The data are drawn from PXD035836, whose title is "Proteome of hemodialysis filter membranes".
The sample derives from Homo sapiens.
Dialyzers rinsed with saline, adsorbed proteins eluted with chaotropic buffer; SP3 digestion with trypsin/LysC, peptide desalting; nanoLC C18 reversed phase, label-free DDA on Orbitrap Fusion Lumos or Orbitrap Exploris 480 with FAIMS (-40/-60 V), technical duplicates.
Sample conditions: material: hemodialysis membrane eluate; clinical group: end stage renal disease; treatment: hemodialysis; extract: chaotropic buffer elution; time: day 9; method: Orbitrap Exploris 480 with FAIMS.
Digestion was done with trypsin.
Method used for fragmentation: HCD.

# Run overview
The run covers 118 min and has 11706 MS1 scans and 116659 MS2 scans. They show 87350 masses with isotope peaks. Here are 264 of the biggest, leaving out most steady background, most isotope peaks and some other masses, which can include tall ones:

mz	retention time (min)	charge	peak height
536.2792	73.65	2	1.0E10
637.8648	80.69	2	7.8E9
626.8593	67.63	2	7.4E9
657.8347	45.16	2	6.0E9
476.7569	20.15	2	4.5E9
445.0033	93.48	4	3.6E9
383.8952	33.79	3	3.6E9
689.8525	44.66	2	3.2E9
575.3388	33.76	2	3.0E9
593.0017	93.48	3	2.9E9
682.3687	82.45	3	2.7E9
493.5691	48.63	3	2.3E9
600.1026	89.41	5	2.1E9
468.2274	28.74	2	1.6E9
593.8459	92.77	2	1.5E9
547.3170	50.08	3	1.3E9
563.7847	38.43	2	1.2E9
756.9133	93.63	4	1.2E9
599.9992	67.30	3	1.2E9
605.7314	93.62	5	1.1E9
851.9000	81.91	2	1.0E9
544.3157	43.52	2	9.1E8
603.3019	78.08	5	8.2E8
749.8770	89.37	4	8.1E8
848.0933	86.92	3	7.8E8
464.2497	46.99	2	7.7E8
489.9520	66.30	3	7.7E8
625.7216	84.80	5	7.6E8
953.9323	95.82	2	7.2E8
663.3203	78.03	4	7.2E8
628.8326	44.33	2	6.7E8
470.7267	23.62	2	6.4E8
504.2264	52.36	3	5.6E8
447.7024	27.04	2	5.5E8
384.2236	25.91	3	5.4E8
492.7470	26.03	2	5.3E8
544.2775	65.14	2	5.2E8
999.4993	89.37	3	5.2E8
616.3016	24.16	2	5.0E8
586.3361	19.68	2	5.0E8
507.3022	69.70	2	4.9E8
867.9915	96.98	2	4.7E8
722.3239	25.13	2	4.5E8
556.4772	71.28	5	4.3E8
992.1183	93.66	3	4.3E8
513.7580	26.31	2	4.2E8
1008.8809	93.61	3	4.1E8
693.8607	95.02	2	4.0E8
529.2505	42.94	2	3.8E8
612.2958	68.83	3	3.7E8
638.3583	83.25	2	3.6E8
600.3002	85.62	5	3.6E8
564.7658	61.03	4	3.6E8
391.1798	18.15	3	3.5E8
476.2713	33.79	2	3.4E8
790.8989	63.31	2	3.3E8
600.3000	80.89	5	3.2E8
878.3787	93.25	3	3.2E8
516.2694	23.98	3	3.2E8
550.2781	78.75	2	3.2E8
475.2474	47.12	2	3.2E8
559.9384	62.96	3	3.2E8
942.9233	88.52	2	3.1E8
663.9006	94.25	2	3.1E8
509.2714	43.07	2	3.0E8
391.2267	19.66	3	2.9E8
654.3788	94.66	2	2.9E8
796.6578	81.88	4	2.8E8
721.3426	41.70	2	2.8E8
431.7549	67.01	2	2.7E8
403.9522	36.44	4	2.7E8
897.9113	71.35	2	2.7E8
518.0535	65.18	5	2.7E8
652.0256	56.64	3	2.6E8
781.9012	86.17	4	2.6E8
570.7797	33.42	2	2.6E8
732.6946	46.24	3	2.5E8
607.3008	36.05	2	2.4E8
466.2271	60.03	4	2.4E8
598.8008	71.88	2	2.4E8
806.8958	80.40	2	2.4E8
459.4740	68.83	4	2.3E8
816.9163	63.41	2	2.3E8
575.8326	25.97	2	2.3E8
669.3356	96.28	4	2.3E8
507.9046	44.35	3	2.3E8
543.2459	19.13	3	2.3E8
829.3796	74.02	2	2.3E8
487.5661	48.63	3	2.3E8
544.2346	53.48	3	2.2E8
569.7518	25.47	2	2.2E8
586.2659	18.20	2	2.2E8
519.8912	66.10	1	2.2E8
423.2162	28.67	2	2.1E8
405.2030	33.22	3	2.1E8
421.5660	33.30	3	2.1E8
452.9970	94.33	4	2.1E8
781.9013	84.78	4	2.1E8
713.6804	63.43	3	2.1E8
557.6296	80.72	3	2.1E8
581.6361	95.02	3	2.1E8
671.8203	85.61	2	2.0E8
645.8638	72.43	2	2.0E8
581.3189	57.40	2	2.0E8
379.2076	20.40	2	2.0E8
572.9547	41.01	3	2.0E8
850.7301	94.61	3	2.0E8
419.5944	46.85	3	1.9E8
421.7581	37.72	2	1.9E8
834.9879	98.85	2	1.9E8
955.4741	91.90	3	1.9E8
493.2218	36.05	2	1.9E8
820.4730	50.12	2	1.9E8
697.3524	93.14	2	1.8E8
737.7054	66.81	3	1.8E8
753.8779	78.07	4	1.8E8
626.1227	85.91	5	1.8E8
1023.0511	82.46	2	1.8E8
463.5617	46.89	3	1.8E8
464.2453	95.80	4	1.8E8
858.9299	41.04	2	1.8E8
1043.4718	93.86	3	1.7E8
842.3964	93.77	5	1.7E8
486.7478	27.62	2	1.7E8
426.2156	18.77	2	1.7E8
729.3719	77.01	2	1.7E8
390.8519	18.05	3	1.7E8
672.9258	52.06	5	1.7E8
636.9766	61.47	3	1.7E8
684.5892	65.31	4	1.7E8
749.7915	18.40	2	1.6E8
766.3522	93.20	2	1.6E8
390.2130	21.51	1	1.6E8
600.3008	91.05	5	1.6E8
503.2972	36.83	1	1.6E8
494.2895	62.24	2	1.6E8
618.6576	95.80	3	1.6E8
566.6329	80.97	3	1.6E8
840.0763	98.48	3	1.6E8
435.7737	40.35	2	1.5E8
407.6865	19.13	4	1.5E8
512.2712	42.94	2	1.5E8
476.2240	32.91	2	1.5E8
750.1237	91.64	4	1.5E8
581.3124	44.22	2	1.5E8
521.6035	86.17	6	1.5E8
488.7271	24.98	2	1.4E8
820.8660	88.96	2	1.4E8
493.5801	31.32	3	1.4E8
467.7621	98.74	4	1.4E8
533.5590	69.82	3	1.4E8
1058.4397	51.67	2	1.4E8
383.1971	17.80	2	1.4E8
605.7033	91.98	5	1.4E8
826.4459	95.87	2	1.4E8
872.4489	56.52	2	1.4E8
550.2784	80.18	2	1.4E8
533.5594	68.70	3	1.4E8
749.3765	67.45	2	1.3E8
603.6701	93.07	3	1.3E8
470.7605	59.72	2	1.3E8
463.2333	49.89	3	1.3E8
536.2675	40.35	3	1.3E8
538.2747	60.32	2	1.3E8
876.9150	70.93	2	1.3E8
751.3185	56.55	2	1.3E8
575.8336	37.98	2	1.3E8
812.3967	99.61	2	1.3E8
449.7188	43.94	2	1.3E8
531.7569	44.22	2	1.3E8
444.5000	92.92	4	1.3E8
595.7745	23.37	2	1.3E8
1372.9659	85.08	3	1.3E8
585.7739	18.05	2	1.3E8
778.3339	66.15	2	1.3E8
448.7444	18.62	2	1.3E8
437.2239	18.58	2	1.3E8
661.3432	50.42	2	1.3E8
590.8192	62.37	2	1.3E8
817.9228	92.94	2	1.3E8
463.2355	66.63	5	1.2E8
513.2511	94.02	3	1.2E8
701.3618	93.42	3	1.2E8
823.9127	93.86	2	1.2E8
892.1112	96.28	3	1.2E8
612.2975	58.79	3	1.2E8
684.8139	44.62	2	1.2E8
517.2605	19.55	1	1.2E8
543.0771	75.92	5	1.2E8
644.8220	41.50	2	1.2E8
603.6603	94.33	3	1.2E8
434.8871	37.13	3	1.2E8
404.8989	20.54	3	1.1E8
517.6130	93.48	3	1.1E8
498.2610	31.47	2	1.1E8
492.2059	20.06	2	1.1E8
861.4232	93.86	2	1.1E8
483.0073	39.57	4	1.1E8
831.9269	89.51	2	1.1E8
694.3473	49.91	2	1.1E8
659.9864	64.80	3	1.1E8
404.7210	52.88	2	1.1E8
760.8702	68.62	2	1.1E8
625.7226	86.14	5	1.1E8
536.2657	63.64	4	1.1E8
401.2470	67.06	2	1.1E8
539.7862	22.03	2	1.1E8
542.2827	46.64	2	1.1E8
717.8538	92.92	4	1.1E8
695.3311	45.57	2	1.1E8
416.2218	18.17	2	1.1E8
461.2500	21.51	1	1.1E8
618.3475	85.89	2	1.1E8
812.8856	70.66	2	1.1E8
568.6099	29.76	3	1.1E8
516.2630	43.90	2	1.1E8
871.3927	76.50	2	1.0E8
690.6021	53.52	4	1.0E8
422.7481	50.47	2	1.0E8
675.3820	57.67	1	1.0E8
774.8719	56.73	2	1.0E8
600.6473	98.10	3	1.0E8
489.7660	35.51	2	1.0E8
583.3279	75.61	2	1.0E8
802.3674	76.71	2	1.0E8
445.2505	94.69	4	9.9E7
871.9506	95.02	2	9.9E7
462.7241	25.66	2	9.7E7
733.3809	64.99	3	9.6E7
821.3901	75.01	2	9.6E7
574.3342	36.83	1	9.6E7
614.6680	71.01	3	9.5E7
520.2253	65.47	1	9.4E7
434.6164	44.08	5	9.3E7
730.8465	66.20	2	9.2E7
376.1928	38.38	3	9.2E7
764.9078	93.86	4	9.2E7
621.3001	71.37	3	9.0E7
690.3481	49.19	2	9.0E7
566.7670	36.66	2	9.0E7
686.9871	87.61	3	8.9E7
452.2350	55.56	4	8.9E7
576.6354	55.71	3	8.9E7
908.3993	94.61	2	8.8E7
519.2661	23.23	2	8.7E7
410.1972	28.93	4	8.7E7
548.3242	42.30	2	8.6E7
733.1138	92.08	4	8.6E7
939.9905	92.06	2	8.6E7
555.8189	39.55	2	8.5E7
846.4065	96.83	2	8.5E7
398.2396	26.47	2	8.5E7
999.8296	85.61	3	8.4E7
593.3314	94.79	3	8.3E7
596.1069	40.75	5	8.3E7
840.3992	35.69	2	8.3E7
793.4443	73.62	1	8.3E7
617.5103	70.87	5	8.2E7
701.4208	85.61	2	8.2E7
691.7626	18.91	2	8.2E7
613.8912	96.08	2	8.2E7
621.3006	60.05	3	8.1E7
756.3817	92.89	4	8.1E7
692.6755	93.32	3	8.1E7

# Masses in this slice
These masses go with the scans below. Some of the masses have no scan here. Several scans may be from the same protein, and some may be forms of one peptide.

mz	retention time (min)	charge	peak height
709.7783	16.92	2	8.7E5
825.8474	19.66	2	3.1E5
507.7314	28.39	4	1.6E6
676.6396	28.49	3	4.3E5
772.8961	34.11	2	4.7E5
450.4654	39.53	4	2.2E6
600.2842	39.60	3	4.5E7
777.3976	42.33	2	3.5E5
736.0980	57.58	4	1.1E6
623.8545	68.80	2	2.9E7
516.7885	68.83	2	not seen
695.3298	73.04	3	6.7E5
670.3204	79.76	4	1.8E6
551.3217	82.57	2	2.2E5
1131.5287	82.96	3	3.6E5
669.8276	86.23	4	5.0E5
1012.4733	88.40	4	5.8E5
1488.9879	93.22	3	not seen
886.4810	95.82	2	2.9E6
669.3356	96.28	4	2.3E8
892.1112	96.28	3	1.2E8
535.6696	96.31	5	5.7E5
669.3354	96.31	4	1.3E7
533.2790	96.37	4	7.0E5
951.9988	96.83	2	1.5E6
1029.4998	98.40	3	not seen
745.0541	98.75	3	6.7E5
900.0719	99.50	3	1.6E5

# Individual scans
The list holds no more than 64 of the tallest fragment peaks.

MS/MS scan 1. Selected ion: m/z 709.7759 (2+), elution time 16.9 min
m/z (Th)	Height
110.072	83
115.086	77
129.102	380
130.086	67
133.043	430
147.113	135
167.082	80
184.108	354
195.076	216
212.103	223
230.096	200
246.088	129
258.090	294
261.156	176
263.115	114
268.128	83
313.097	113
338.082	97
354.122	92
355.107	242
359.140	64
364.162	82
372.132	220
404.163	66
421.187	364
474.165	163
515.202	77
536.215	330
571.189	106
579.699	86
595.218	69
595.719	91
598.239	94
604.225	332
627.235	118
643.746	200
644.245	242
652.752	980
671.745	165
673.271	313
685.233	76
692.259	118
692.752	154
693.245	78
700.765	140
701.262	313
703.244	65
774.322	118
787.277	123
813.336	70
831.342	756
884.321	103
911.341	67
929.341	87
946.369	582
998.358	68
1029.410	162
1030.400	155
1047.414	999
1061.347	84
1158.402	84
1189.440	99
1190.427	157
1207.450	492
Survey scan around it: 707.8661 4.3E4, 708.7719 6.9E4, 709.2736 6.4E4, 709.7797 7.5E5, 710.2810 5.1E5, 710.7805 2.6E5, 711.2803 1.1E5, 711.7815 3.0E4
Assignment: NPC[Carbamidomethyl]TDGTHDC[Carbamidomethyl]NK
Confidence in the match: 0.99
Alternatives: n/a
Source protein: Thrombospondin-1 (THBS1, P07996)
Peak identities: y1 147.11, y2 261.16, y3 421.19, y4 536.22, y5 673.27, y6 774.32, y7 831.34, y8 946.37, y9 1047.41, y10 1207.45, y10²⁺ 604.23, y11²⁺ 652.75, b2 212.10, b3 372.13, b9 998.36, b10 1158.40, b10²⁺ 579.70, y1-H2O 129.10, y1-NH3 130.09, y3-NH3 404.16, y7-H2O 813.34, y8-NH3 929.34, y9-H2O 1029.41, y9-NH3 1030.40, y9-H2O²⁺ 515.20, y10-H2O 1189.44, y10-NH3 1190.43, y10-H2O²⁺ 595.22, y10-NH3²⁺ 595.72, y11-H2O²⁺ 643.75, y11-NH3²⁺ 644.25, b2-NH3 195.08, b3-H2O 354.12, b3-NH3 355.11, b5-NH3 571.19, a2 184.11, precursor-H2O²⁺ 700.77, precursor-NH3²⁺ 701.26, PC[Carbamidomethyl]-CO internal 230.10, PC[Carbamidomethyl] internal 258.09, PC[Carbamidomethyl]T internal 359.14, PC[Carbamidomethyl]TD internal 474.17, Imm-H 110.07, Imm-C(cam) 133.04

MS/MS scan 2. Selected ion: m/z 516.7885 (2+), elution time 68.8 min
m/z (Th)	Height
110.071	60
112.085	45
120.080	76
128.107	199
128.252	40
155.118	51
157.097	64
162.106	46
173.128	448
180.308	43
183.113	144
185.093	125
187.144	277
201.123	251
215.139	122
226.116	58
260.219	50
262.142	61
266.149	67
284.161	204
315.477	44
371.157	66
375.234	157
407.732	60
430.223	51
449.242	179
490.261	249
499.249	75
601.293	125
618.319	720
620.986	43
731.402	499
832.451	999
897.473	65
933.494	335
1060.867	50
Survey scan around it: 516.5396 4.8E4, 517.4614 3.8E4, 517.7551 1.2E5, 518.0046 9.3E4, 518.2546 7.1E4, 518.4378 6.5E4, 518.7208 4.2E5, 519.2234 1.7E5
Assignment: VTTLQDSIR
Confidence in the match: 0.99
Alternatives: n/a
Source protein: Thrombospondin-1 (THBS1, P07996)
Peak identities: y3 375.23, y4 490.26, y5 618.32, y6 731.40, y7 832.45, y8 933.49, b2 201.12, y5-NH3 601.29, b2-H2O 183.11, b3-H2O 284.16, a2 173.13, TL-CO internal 187.14, TL internal 215.14, Imm-R-NH3 112.09

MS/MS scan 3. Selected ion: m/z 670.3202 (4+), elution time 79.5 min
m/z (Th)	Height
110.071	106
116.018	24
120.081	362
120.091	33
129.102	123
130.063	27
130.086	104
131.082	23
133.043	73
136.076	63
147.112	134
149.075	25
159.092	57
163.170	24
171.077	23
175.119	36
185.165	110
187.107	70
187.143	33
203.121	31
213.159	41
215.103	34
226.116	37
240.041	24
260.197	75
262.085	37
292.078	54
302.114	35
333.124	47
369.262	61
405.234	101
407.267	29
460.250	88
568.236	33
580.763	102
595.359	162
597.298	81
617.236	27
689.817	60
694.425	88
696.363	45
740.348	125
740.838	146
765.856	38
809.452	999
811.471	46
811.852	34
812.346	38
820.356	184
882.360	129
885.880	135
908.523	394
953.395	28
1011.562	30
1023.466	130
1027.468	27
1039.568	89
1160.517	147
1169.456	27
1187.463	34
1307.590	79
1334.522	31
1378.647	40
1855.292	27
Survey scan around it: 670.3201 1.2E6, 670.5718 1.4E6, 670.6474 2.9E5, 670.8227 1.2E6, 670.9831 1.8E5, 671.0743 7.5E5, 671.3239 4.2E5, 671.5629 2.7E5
Assignment: LVRPEVDVMC[Carbamidomethyl]TAFHDNEET[Formyl]FLK
Confidence in the match: 0.85
Alternatives: n/a
Source protein: Albumin (ALB, P02768)
Peak identities: y1 147.11, y2 260.20, y3 407.27, y8 1023.47, y9 1160.52, y9²⁺ 580.76, y10 1307.59, y11 1378.65, y11²⁺ 689.82, y12²⁺ 740.35, y13²⁺ 820.36, y14²⁺ 885.88, b2 213.16, b3 369.26, b5 595.36, b6 694.43, b7 809.45, b7²⁺ 405.23, b8 908.52, b9 1039.57, y1-H2O 129.10, y1-NH3 130.09, y13-NH3²⁺ 811.85, a2 185.17, a9 1011.56, VD-CO internal 187.11, VD internal 215.10, C[Carbamidomethyl]T internal 262.09, MC[Carbamidomethyl] internal 292.08, C[Carbamidomethyl]TA internal 333.12, Imm-H 110.07, Imm-F 120.08, Imm-C(cam) 133.04, y13-NH3²⁺ 13C 812.35

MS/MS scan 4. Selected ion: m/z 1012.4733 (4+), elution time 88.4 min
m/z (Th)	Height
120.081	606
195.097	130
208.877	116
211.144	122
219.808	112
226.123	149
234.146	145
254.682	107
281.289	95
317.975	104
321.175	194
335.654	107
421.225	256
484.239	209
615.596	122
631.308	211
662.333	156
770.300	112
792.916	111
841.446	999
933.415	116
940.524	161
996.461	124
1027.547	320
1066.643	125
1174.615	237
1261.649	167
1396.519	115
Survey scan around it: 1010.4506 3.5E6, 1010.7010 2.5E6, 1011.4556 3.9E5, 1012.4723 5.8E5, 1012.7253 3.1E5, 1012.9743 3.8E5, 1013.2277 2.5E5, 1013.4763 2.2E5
Assignment: TDFYKDLTSLGHNENQQGSFSSQGGSSFSVPIFYSSK
Confidence in the match: 0.90
Alternatives: n/a
Source protein: Complement component C6 (C6, P13671)
Peak identities: y2 234.15, y3 321.18, y4 484.24, y5 631.31, y7 841.45, y7²⁺ 421.23, y8 940.52, y9 1027.55, y10 1174.62, y11 1261.65, b17²⁺ 996.46, PI internal 211.14, Imm-F 120.08

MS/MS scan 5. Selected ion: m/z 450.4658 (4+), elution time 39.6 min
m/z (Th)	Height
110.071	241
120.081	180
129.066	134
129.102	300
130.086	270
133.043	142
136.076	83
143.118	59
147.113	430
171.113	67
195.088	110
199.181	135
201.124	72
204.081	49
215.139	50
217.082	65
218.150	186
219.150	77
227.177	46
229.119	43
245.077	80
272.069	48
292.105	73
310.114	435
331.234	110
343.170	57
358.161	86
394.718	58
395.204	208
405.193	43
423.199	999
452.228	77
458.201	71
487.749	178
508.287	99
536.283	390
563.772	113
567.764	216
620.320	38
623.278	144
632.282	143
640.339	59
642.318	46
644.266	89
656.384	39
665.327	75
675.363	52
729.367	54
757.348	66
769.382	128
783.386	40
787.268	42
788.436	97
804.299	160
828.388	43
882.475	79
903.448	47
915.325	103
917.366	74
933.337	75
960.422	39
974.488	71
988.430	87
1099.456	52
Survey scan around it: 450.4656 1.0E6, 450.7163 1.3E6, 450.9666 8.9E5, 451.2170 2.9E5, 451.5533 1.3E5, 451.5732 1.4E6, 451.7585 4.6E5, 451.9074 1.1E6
Assignment: HGDLLEC[Carbamidomethyl]ADDRADLAK
Confidence in the match: 0.99
Alternatives: n/a
Source protein: Albumin (ALB, P02768)
Peak identities: y1 147.11, y2 218.15, y3 331.23, y7 788.44, y7²⁺ 394.72, y8 903.45, y8²⁺ 452.23, y9 974.49, y9²⁺ 487.75, y10²⁺ 567.76, y11²⁺ 632.28, b2 195.09, b3 310.11, b4 423.20, b5 536.28, b6 665.33, y1-H2O 129.10, y1-NH3 130.09, y2-NH3 201.12, y11-H2O²⁺ 623.28, b3-H2O 292.11, b4-H2O 405.19, a4 395.20, a5 508.29, LL-CO internal 199.18, LL internal 227.18, DL internal 229.12, DRA internal 343.17, ADDR internal 458.20, Imm-H 110.07, Imm-C(cam) 133.04

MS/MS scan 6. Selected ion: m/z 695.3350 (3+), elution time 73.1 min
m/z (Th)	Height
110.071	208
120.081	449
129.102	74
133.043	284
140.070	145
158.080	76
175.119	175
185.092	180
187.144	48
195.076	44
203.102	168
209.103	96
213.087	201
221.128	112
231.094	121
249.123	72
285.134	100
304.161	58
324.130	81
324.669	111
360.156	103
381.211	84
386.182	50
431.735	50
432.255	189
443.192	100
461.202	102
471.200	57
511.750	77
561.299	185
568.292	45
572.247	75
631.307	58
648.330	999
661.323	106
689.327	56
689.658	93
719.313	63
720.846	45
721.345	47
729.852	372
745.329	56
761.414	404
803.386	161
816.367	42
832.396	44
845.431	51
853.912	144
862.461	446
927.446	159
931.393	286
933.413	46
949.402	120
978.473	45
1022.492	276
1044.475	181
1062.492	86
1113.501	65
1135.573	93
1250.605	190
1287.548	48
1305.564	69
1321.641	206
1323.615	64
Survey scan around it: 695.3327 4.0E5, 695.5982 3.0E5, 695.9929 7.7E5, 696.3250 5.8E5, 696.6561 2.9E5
Assignment: ETFTFHADIC[Carbamidomethyl]TLSEKER
Confidence in the match: 0.99
Alternatives: n/a
Source protein: Albumin (ALB, P02768)
Peak identities: y1 175.12, y2 304.16, y3 432.26, y4 561.30, y5 648.33, y5²⁺ 324.67, y6 761.41, y6²⁺ 381.21, y7 862.46, y7²⁺ 431.74, y8 1022.49, y8²⁺ 511.75, y9 1135.57, y9²⁺ 568.29, y10 1250.61, y11 1321.64, y11²⁺ 661.32, y12²⁺ 729.85, y13²⁺ 803.39, y14²⁺ 853.91, y15²⁺ 927.45, b2 231.09, b8 949.40, b9 1062.49, y5-NH3 631.31, y7-NH3 845.43, y12-H2O²⁺ 720.85, y12-NH3²⁺ 721.35, b2-H2O 213.09, b3-H2O 360.16, b4-H2O 461.20, b6-H2O 745.33, b7-H2O 816.37, b8-H2O 931.39, b9-H2O 1044.48, b11-H2O 1305.56, a2 203.10, precursor-H2O³⁺ 689.33, precursor-NH3³⁺ 689.66, HA internal 209.10, TF-CO internal 221.13, TF internal 249.12, FH internal 285.13, HAD internal 324.13, TFH internal 386.18, FHAD internal 471.20, Imm-H 110.07, Imm-F 120.08, Imm-C(cam) 133.04

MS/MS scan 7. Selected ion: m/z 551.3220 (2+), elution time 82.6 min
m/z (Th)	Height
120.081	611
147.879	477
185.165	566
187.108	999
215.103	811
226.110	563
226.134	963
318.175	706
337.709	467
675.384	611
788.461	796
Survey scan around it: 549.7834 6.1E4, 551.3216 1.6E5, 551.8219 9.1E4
Assignment: DVVIMLLGNK
Confidence in the match: 0.90
Alternatives: n/a
Source protein: Ras-related protein Rab-41 (RAB41, Q5JT25) (or a close relative)
Peak identities: y3 318.18, y6 675.38, y7 788.46, b2 215.10, a2 187.11

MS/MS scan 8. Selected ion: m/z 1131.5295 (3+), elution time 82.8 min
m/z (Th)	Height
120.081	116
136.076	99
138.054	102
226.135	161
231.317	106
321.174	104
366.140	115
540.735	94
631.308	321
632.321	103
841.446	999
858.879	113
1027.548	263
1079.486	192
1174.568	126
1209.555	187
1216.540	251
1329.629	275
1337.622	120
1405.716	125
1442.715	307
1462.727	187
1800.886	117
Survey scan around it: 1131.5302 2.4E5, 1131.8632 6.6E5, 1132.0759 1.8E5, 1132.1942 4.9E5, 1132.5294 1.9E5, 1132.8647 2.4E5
Relative to scan 4, this peptide measures about 654.30 Da lighter. The peaks in common include scan 4's y3, y5, y7 and y9.
Assignment: DLTSLGHNENQQGSFSSQGGSSFSVPIFYSSK
Confidence in the match: 0.90
Alternatives: n/a
Source protein: Complement component C6 (C6, P13671)
Peak identities: y3 321.17, y5 631.31, y7 841.45, y9 1027.55, y13 1405.72, y14 1462.73, b11 1209.56, b12 1337.62, Imm-F 120.08, Imm-Y 136.08
Probable second peptide in the scan: SLYVSATVILHSGSDMVQAER [z=2] - y10 1079.49, y11 1216.54, y12 1329.63, y13 1442.72, y17 1800.89

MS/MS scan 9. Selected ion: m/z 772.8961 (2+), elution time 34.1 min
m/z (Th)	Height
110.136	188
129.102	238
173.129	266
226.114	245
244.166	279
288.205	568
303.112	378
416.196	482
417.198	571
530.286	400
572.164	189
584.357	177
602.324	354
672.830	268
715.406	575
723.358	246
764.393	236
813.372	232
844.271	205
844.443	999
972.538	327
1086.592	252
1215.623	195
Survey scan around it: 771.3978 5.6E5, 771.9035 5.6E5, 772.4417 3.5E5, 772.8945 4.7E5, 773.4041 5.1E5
Assignment: VTEENKELANELR
Confidence in the match: 0.99
Alternatives: n/a
Source protein: Thrombospondin-1 (THBS1, P07996)
Peak identities: y2 288.21, y5 602.32, y6 715.41, y7 844.44, y8 972.54, y9 1086.59, y10 1215.62, y11²⁺ 672.83, y12²⁺ 723.36, b7-NH3 813.37, a2 173.13, precursor-NH3²⁺ 764.39

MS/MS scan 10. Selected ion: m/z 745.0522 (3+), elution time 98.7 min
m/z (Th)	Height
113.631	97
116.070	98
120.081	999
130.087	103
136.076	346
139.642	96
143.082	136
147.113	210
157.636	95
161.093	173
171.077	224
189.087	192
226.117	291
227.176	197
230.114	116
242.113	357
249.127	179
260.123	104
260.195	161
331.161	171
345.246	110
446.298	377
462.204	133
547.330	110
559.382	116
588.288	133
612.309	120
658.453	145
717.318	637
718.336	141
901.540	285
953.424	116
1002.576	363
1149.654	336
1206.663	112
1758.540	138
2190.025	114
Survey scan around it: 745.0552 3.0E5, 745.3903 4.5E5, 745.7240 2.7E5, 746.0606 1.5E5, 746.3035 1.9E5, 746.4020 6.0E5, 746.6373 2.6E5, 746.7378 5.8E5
Assignment: STAAMSTYTGIFTDQVLSVLK
Confidence in the match: 0.99
Alternatives: n/a
Source protein: Apolipoprotein C-II (APOC2, P02655)
Peak identities: y1 147.11, y2 260.20, y4 446.30, y5 559.38, y6 658.45, y8 901.54, y9 1002.58, y10 1149.65, b2 189.09, b3 260.12, b4 331.16, b5 462.20, y1-NH3 130.09, b2-H2O 171.08, b3-H2O 242.11, a2 161.09, AA internal 143.08, Imm-F 120.08, Imm-Y 136.08

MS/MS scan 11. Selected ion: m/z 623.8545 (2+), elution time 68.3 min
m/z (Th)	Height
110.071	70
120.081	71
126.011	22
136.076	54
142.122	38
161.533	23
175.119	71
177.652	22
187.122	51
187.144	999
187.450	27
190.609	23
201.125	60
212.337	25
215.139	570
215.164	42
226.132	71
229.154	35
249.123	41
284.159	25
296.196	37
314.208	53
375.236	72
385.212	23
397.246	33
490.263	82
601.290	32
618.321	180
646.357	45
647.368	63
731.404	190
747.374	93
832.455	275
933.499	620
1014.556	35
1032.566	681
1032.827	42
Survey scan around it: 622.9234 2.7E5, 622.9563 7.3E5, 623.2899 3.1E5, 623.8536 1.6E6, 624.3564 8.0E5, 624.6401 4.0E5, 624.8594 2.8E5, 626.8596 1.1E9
Relative to scan 2, the neutral mass is about 214.13 Da heavier. Shared peaks include scan 2's y3, y4, y5, y6, y7 and y8.
Assignment: TIVTTLQDSIR
Confidence in the match: 0.99
Alternatives: n/a
Source protein: Thrombospondin-1 (THBS1, P07996)
Peak identities: y1 175.12, y3 375.24, y4 490.26, y5 618.32, y6 731.40, y7 832.46, y8 933.50, y9 1032.57, b2 215.14, b3 314.21, y5-NH3 601.29, y9-H2O 1014.56, b3-H2O 296.20, b4-H2O 397.25, a2 187.14, VT internal 201.13

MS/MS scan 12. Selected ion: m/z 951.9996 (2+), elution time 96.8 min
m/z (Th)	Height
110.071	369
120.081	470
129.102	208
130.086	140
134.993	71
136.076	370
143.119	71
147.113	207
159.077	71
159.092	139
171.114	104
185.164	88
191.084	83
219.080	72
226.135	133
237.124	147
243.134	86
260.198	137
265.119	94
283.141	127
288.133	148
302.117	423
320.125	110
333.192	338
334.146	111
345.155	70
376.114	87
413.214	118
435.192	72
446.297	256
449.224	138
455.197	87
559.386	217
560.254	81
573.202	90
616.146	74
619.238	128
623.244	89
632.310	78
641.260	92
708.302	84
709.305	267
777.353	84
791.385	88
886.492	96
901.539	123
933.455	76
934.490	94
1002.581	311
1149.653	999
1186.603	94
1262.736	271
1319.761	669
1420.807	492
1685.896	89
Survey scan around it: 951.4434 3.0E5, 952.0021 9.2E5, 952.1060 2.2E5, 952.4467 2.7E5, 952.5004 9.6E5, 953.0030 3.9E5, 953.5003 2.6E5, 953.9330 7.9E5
Compared with scan 10, the neutral mass is about 330.15 Da lighter. The peaks in common include scan 10's y1, y2, y4, y5, y8, y9 and y10.
Assignment: MSTYTGIFTDQVLSVLK
Confidence in the match: 0.99
Alternatives: n/a
Source protein: Apolipoprotein C-II (APOC2, P02655)
Peak identities: y1 147.11, y2 260.20, y4 446.30, y5 559.39, y8 901.54, y9 1002.58, y10 1149.65, y11 1262.74, y12 1319.76, y13 1420.81, b2 219.08, b3 320.13, b6 641.26, y1-H2O 129.10, y1-NH3 130.09, b3-H2O 302.12, b6-H2O 623.24, a2 191.08, GI-CO internal 143.12, TG internal 159.08, GI internal 171.11, TY-CO internal 237.12, TY internal 265.12, Imm-F 120.08, Imm-Y 136.08

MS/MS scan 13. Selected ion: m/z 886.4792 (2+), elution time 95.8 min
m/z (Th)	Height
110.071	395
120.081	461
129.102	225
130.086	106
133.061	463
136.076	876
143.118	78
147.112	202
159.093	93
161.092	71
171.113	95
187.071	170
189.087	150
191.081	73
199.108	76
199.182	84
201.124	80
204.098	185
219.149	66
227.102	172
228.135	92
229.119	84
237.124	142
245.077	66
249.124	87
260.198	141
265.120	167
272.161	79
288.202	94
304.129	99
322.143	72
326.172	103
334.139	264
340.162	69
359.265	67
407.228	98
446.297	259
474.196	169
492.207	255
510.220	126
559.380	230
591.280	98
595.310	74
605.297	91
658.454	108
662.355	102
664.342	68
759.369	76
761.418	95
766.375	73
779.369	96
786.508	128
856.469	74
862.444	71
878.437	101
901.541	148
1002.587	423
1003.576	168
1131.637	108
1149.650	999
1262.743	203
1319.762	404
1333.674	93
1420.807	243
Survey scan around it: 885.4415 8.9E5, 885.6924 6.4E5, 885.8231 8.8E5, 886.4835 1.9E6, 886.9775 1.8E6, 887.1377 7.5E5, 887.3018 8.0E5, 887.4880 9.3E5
Compared with scan 12, the neutral mass is about 131.04 Da lighter. Recurring here: scan 12's y4, y5, y8, y9, y10, y11, y12 and y13. Moved by the same mass: that scan's b3 to 189.09 (b2 here), b6 to 510.22 (b5 here).
Assignment: STYTGIFTDQVLSVLK
Confidence in the match: 0.99
Alternatives: n/a
Source protein: Apolipoprotein C-II (APOC2, P02655)
Peak identities: y1 147.11, y2 260.20, y3 359.27, y4 446.30, y5 559.38, y6 658.45, y7 786.51, y8 901.54, y9 1002.59, y10 1149.65, y11 1262.74, y12 1319.76, y13 1420.81, b2 189.09, b5 510.22, y1-H2O 129.10, y1-NH3 130.09, y10-H2O 1131.64, b3-H2O 334.14, b5-H2O 492.21, b6-H2O 605.30, a2 161.09, GI-CO internal 143.12, GI internal 171.11, LS internal 201.12, QV internal 228.14, TY-CO internal 237.12, FT internal 249.12, TY internal 265.12, TGI internal 272.16, YTG-H2O internal 304.13, YTG internal 322.14, Imm-F 120.08, Imm-Y 136.08

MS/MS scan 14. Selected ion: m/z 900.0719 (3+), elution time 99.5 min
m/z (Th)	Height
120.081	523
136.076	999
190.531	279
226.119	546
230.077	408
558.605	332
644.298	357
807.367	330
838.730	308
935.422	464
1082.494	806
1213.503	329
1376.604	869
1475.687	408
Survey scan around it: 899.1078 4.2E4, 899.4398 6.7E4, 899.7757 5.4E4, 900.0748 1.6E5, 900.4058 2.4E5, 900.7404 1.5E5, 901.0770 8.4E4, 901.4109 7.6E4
Assignment: NDPFIDLNYMVYMFQYDSTHGK
Confidence in the match: 0.90
Alternatives: n/a
Source protein: Glyceraldehyde-3-phosphate dehydrogenase (GAPDH, P04406)
Peak identities: y6 644.30, y7 807.37, y8 935.42, y9 1082.49, y11 1376.60, y12 1475.69, b2 230.08, Imm-F 120.08, Imm-Y 136.08

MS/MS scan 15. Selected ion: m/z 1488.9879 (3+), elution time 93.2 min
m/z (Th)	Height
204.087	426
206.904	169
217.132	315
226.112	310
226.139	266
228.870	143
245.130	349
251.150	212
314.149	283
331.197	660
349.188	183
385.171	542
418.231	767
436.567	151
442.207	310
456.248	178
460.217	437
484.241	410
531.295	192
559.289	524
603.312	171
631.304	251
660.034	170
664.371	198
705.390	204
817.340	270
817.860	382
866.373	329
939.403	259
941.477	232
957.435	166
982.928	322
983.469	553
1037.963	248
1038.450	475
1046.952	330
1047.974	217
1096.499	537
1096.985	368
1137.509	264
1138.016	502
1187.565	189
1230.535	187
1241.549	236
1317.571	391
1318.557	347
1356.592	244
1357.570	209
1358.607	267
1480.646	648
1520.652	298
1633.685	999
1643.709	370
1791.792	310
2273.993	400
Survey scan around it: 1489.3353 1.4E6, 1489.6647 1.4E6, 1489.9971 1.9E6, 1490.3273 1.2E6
Assignment: IHHGFLYDEEDYNPFSQVPTGEVFYYSC[Carbamidomethyl]EYNFVSPSK
Confidence in the match: 0.99
Alternatives: n/a
Source protein: Complement factor H-related protein 5 (CFHR5, Q9BXR6)
Peak identities: y3 331.20, y4 418.23, y6 664.37, y8 941.48, y10 1230.54, y11 1317.57, y12 1480.65, y13 1643.71, y17²⁺ 1038.45, y19 2273.99, y19²⁺ 1137.51, b2 251.15, b6 705.39, b8 983.47, b10 1241.55, b11 1356.59, b13 1633.69, b13²⁺ 817.34, b15²⁺ 939.40, b16²⁺ 982.93, b17²⁺ 1046.95, b18²⁺ 1096.50, b17-H2O²⁺ 1037.96, PF-CO internal 217.13, PF internal 245.13, PTGE internal 385.17, PFSQ internal 460.22, PTGEV internal 484.24, PFSQV internal 559.29, PTGEVF internal 631.30, y19²⁺ 13C 1138.02

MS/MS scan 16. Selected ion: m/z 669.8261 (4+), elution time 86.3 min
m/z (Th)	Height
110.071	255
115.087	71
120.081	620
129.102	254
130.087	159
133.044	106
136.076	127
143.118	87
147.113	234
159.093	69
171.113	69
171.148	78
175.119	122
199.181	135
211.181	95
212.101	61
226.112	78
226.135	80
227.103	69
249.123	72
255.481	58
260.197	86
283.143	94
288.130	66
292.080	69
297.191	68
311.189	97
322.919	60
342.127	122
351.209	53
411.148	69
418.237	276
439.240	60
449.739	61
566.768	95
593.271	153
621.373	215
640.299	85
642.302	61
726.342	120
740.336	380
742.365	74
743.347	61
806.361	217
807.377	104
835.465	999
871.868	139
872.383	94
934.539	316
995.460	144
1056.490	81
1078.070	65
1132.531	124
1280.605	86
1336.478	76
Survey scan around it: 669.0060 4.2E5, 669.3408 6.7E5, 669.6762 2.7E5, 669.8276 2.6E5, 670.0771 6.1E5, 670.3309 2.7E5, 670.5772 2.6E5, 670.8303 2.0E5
Assignment: [Delta:H(2)C(2)]-LVRPEVDVMC[Carbamidomethyl]TAFHDNEETFLK
Confidence in the match: 0.35
Alternatives: n/a
Source protein: Albumin (ALB, P02768), if the peptide is right
Peak identities: y1 147.11, y2 260.20, y8 995.46, y9 1132.53, y9²⁺ 566.77, y10²⁺ 640.30, y12²⁺ 726.34, y13²⁺ 806.36, y14²⁺ 871.87, b5 621.37, b5²⁺ 311.19, b7 835.47, b7²⁺ 418.24, b8 934.54, y1-H2O 129.10, y1-NH3 130.09, a2 211.18, PE internal 227.10, TF internal 249.12, MC[Carbamidomethyl] internal 292.08, Imm-H 110.07, Imm-F 120.08, Imm-C(cam) 133.04

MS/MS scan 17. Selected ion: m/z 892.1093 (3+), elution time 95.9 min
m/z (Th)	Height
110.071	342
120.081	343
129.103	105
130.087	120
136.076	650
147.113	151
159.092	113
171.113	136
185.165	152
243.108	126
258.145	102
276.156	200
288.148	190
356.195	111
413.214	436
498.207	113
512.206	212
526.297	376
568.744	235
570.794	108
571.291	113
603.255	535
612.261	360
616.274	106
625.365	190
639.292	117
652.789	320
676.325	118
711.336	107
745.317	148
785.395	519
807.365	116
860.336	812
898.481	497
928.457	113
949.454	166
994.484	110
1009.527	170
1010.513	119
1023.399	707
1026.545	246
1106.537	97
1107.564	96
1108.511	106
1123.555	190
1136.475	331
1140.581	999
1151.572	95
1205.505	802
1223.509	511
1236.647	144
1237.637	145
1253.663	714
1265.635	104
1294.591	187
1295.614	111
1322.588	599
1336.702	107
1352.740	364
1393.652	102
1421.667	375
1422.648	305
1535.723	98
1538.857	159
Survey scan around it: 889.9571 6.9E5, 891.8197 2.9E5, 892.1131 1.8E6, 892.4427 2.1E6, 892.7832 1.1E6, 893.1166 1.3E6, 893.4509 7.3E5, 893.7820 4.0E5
Assignment: RMPC[Carbamidomethyl]AEDYLSVVLNQLC[Carbamidomethyl]VLHEK
Confidence in the match: 0.99
Alternatives: n/a
Source protein: Albumin (ALB, P02768)
Peak identities: y1 147.11, y2 276.16, y3 413.21, y4 526.30, y5 625.37, y6 785.40, y7 898.48, y8 1026.55, y9 1140.58, y9²⁺ 570.79, y10 1253.66, y11 1352.74, y13 1538.86, b2 288.15, b5 616.27, b6 745.32, b7 860.34, b8 1023.40, b8²⁺ 512.21, b9 1136.48, b9²⁺ 568.74, b10 1223.51, b10²⁺ 612.26, b11 1322.59, b12 1421.67, b12²⁺ 711.34, y1-H2O 129.10, y1-NH3 130.09, y2-H2O 258.15, y8-NH3 1009.53, y9-NH3 1123.56, y10-NH3 1236.65, b10-H2O 1205.51, b10-H2O²⁺ 603.26, b11-H2O²⁺ 652.79, a11 1294.59, a12 1393.65, NQ internal 243.11, LNQ internal 356.20, Imm-H 110.07, Imm-Y 136.08, y9²⁺ 13C 571.29

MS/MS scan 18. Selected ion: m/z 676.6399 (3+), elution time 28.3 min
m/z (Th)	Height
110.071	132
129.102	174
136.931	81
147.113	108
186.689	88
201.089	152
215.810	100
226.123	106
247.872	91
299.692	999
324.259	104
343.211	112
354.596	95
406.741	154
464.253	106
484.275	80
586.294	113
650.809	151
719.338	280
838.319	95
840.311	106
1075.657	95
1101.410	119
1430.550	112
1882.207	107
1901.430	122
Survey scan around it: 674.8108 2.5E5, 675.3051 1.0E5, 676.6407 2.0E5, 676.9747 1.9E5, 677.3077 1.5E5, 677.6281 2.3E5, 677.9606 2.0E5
Assignment: EAENFHEEDDVDVRPAR
Confidence in the match: 0.99
Alternatives: n/a
Source protein: Nexilin (NEXN, Q0ZGT2)
Peak identities: y3 343.21, y5²⁺ 299.69, y7²⁺ 406.74, y8²⁺ 464.25, y10²⁺ 586.29, y11²⁺ 650.81, y12²⁺ 719.34, b2 201.09, b9 1101.41, b12 1430.55, b7-NH3 840.31, Imm-H 110.07

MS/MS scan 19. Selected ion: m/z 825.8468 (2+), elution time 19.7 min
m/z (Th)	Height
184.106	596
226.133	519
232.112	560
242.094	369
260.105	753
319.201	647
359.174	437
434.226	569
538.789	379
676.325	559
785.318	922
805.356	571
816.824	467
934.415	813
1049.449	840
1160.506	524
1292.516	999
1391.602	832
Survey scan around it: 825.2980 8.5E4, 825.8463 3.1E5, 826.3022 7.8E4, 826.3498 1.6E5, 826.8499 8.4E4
Assignment: QMVNEDEENQDTAK
Confidence in the match: 0.99
Alternatives: n/a
Source protein: Nexilin (NEXN, Q0ZGT2)
Peak identities: y3 319.20, y4 434.23, y6 676.33, y7 805.36, y8 934.42, y9 1049.45, y11 1292.52, y12 1391.60, b2 260.11, b3 359.17, b2-H2O 242.09, a2 232.11

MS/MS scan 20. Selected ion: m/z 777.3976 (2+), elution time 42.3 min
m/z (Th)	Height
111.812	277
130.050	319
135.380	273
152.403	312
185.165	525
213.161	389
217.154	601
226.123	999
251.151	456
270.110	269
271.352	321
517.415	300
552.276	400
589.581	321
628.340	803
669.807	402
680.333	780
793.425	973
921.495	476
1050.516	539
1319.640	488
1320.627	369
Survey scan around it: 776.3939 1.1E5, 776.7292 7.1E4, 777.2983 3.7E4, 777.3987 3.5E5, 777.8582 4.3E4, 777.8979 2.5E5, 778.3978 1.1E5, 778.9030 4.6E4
Assignment: LHTEAQIQEEGTVV
Confidence in the match: 0.99
Alternatives: n/a
Source protein: Alpha-2-macroglobulin (A2M, P01023)
Peak identities: y2 217.15, b2 251.15, b5 552.28, b6 680.33, b7 793.43, b8 921.50, b9 1050.52, b12-H2O 1319.64, b12-NH3 1320.63

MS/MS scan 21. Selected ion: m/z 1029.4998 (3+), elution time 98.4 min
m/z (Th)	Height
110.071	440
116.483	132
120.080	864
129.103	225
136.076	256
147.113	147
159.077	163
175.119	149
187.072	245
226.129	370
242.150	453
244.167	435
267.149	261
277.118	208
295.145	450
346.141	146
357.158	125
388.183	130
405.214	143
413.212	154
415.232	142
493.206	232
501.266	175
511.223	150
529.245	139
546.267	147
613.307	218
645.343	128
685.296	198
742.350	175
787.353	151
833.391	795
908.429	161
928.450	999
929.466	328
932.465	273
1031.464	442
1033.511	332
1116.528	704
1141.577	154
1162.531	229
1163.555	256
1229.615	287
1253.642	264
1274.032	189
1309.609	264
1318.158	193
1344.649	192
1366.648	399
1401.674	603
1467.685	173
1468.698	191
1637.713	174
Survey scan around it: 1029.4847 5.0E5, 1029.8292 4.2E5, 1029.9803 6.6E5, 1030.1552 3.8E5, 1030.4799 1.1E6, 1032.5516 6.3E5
Assignment: QLYLVGEDVEISC[Carbamidomethyl]LTGFETVGYQYFR
Confidence in the match: 0.90
Alternatives: n/a
Source protein: Complement component C6 (C6, P13671)
Peak identities: y1 175.12, y4 613.31, y6 833.39, y7 932.47, y8 1033.51, y9 1162.53, y10 1309.61, y11 1366.65, y12 1467.69, b2 242.15, b3 405.21, b3-NH3 388.18, b4-NH3 501.27, Imm-F 120.08, Imm-Y 136.08, y12 13C 1468.70

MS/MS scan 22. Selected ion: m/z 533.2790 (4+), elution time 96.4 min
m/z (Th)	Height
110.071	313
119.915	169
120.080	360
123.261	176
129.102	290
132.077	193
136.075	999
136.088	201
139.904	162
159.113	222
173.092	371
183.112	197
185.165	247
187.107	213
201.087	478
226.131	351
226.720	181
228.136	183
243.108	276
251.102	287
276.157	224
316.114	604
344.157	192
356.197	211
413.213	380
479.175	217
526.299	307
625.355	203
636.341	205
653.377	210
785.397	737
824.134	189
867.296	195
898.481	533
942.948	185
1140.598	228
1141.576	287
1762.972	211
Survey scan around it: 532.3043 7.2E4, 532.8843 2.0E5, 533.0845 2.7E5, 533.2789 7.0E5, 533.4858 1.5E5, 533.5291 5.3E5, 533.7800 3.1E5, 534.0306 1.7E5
Compared with scan 17, the neutral mass is about 544.22 Da lighter. The peaks in common include that scan's y2, y3, y4, y6 and y7. Shifted by that mass: scan 17's b7 to 316.11 (b3 here), b8 to 479.18 (b4 here).
Assignment: AEDYLSVVLNQLC[Carbamidomethyl]VLHEK
Confidence in the match: 0.99
Alternatives: n/a
Source protein: Albumin (ALB, P02768)
Peak identities: y2 276.16, y3 413.21, y4 526.30, y6 785.40, y7 898.48, b2 201.09, b3 316.11, b4 479.18, y1-H2O 129.10, a2 173.09, SV-CO internal 159.11, SV internal 187.11, LN internal 228.14, NQ internal 243.11, Imm-H 110.07, Imm-Y 136.08

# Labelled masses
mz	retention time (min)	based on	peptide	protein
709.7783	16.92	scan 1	NPC[Carbamidomethyl]TDGTHDC[Carbamidomethyl]NK	THBS1
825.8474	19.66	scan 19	QMVNEDEENQDTAK	NEXN
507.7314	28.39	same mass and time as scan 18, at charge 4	EAENFHEEDDVDVRPAR	NEXN
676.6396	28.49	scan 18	EAENFHEEDDVDVRPAR	NEXN
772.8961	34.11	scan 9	VTEENKELANELR	THBS1
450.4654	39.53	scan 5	HGDLLEC[Carbamidomethyl]ADDRADLAK	ALB
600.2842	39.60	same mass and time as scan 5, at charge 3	HGDLLEC[Carbamidomethyl]ADDRADLAK	ALB
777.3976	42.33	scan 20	LHTEAQIQEEGTVV	A2M
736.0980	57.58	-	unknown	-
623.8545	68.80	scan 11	TIVTTLQDSIR	THBS1
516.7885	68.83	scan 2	VTTLQDSIR	THBS1
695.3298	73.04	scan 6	ETFTFHADIC[Carbamidomethyl]TLSEKER	ALB
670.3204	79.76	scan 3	LVRPEVDVMC[Carbamidomethyl]TAFHDNEET[Formyl]FLK	ALB
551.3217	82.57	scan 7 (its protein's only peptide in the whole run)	DVVIMLLGNK	RAB41 (or a close relative) (rests on one peptide)
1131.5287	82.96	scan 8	DLTSLGHNENQQGSFSSQGGSSFSVPIFYSSK	C6
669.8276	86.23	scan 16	[Delta:H(2)C(2)]-LVRPEVDVMC[Carbamidomethyl]TAFHDNEETFLK (only a guess)	ALB, if the peptide is right
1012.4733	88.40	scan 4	TDFYKDLTSLGHNENQQGSFSSQGGSSFSVPIFYSSK	C6
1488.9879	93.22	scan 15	IHHGFLYDEEDYNPFSQVPTGEVFYYSC[Carbamidomethyl]EYNFVSPSK	CFHR5
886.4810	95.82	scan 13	STYTGIFTDQVLSVLK	APOC2
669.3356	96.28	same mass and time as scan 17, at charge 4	RMPC[Carbamidomethyl]AEDYLSVVLNQLC[Carbamidomethyl]VLHEK	ALB
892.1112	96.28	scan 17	RMPC[Carbamidomethyl]AEDYLSVVLNQLC[Carbamidomethyl]VLHEK	ALB
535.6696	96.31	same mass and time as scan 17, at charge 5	RMPC[Carbamidomethyl]AEDYLSVVLNQLC[Carbamidomethyl]VLHEK	ALB
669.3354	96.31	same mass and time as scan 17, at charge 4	RMPC[Carbamidomethyl]AEDYLSVVLNQLC[Carbamidomethyl]VLHEK	ALB
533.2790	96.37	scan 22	AEDYLSVVLNQLC[Carbamidomethyl]VLHEK	ALB
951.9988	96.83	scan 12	MSTYTGIFTDQVLSVLK	APOC2
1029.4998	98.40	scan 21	QLYLVGEDVEISC[Carbamidomethyl]LTGFETVGYQYFR	C6
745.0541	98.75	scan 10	STAAMSTYTGIFTDQVLSVLK	APOC2
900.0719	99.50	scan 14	NDPFIDLNYMVYMFQYDSTHGK	GAPDH

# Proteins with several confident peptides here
- Scans 1, 2, 9 and 11: 4 peptides of Thrombospondin-1 (THBS1, P07996). These scans cover residues 289-299, 301-313 and 648-659 of its 1170 residues.
- Scans 3, 5, 6, 17 and 22: 5 peptides of Albumin (ALB, P02768). These scans cover residues 139-160, 271-286, 469-490 and 529-545 of its 609 residues. Scan 16 may belong here too.
- Scans 4, 8 and 21: 3 peptides of Complement component C6 (C6, P13671). These scans cover residues 252-288 and 660-685 of its 934 residues.
- Scans 10, 12 and 13: 3 peptides of Apolipoprotein C-II (APOC2, P02655). These scans cover residues 78-98 of its 101 residues.
- Scans 18 and 19: 2 peptides of Nexilin (NEXN, Q0ZGT2). These scans cover residues 287-300 and 485-501 of its 675 residues.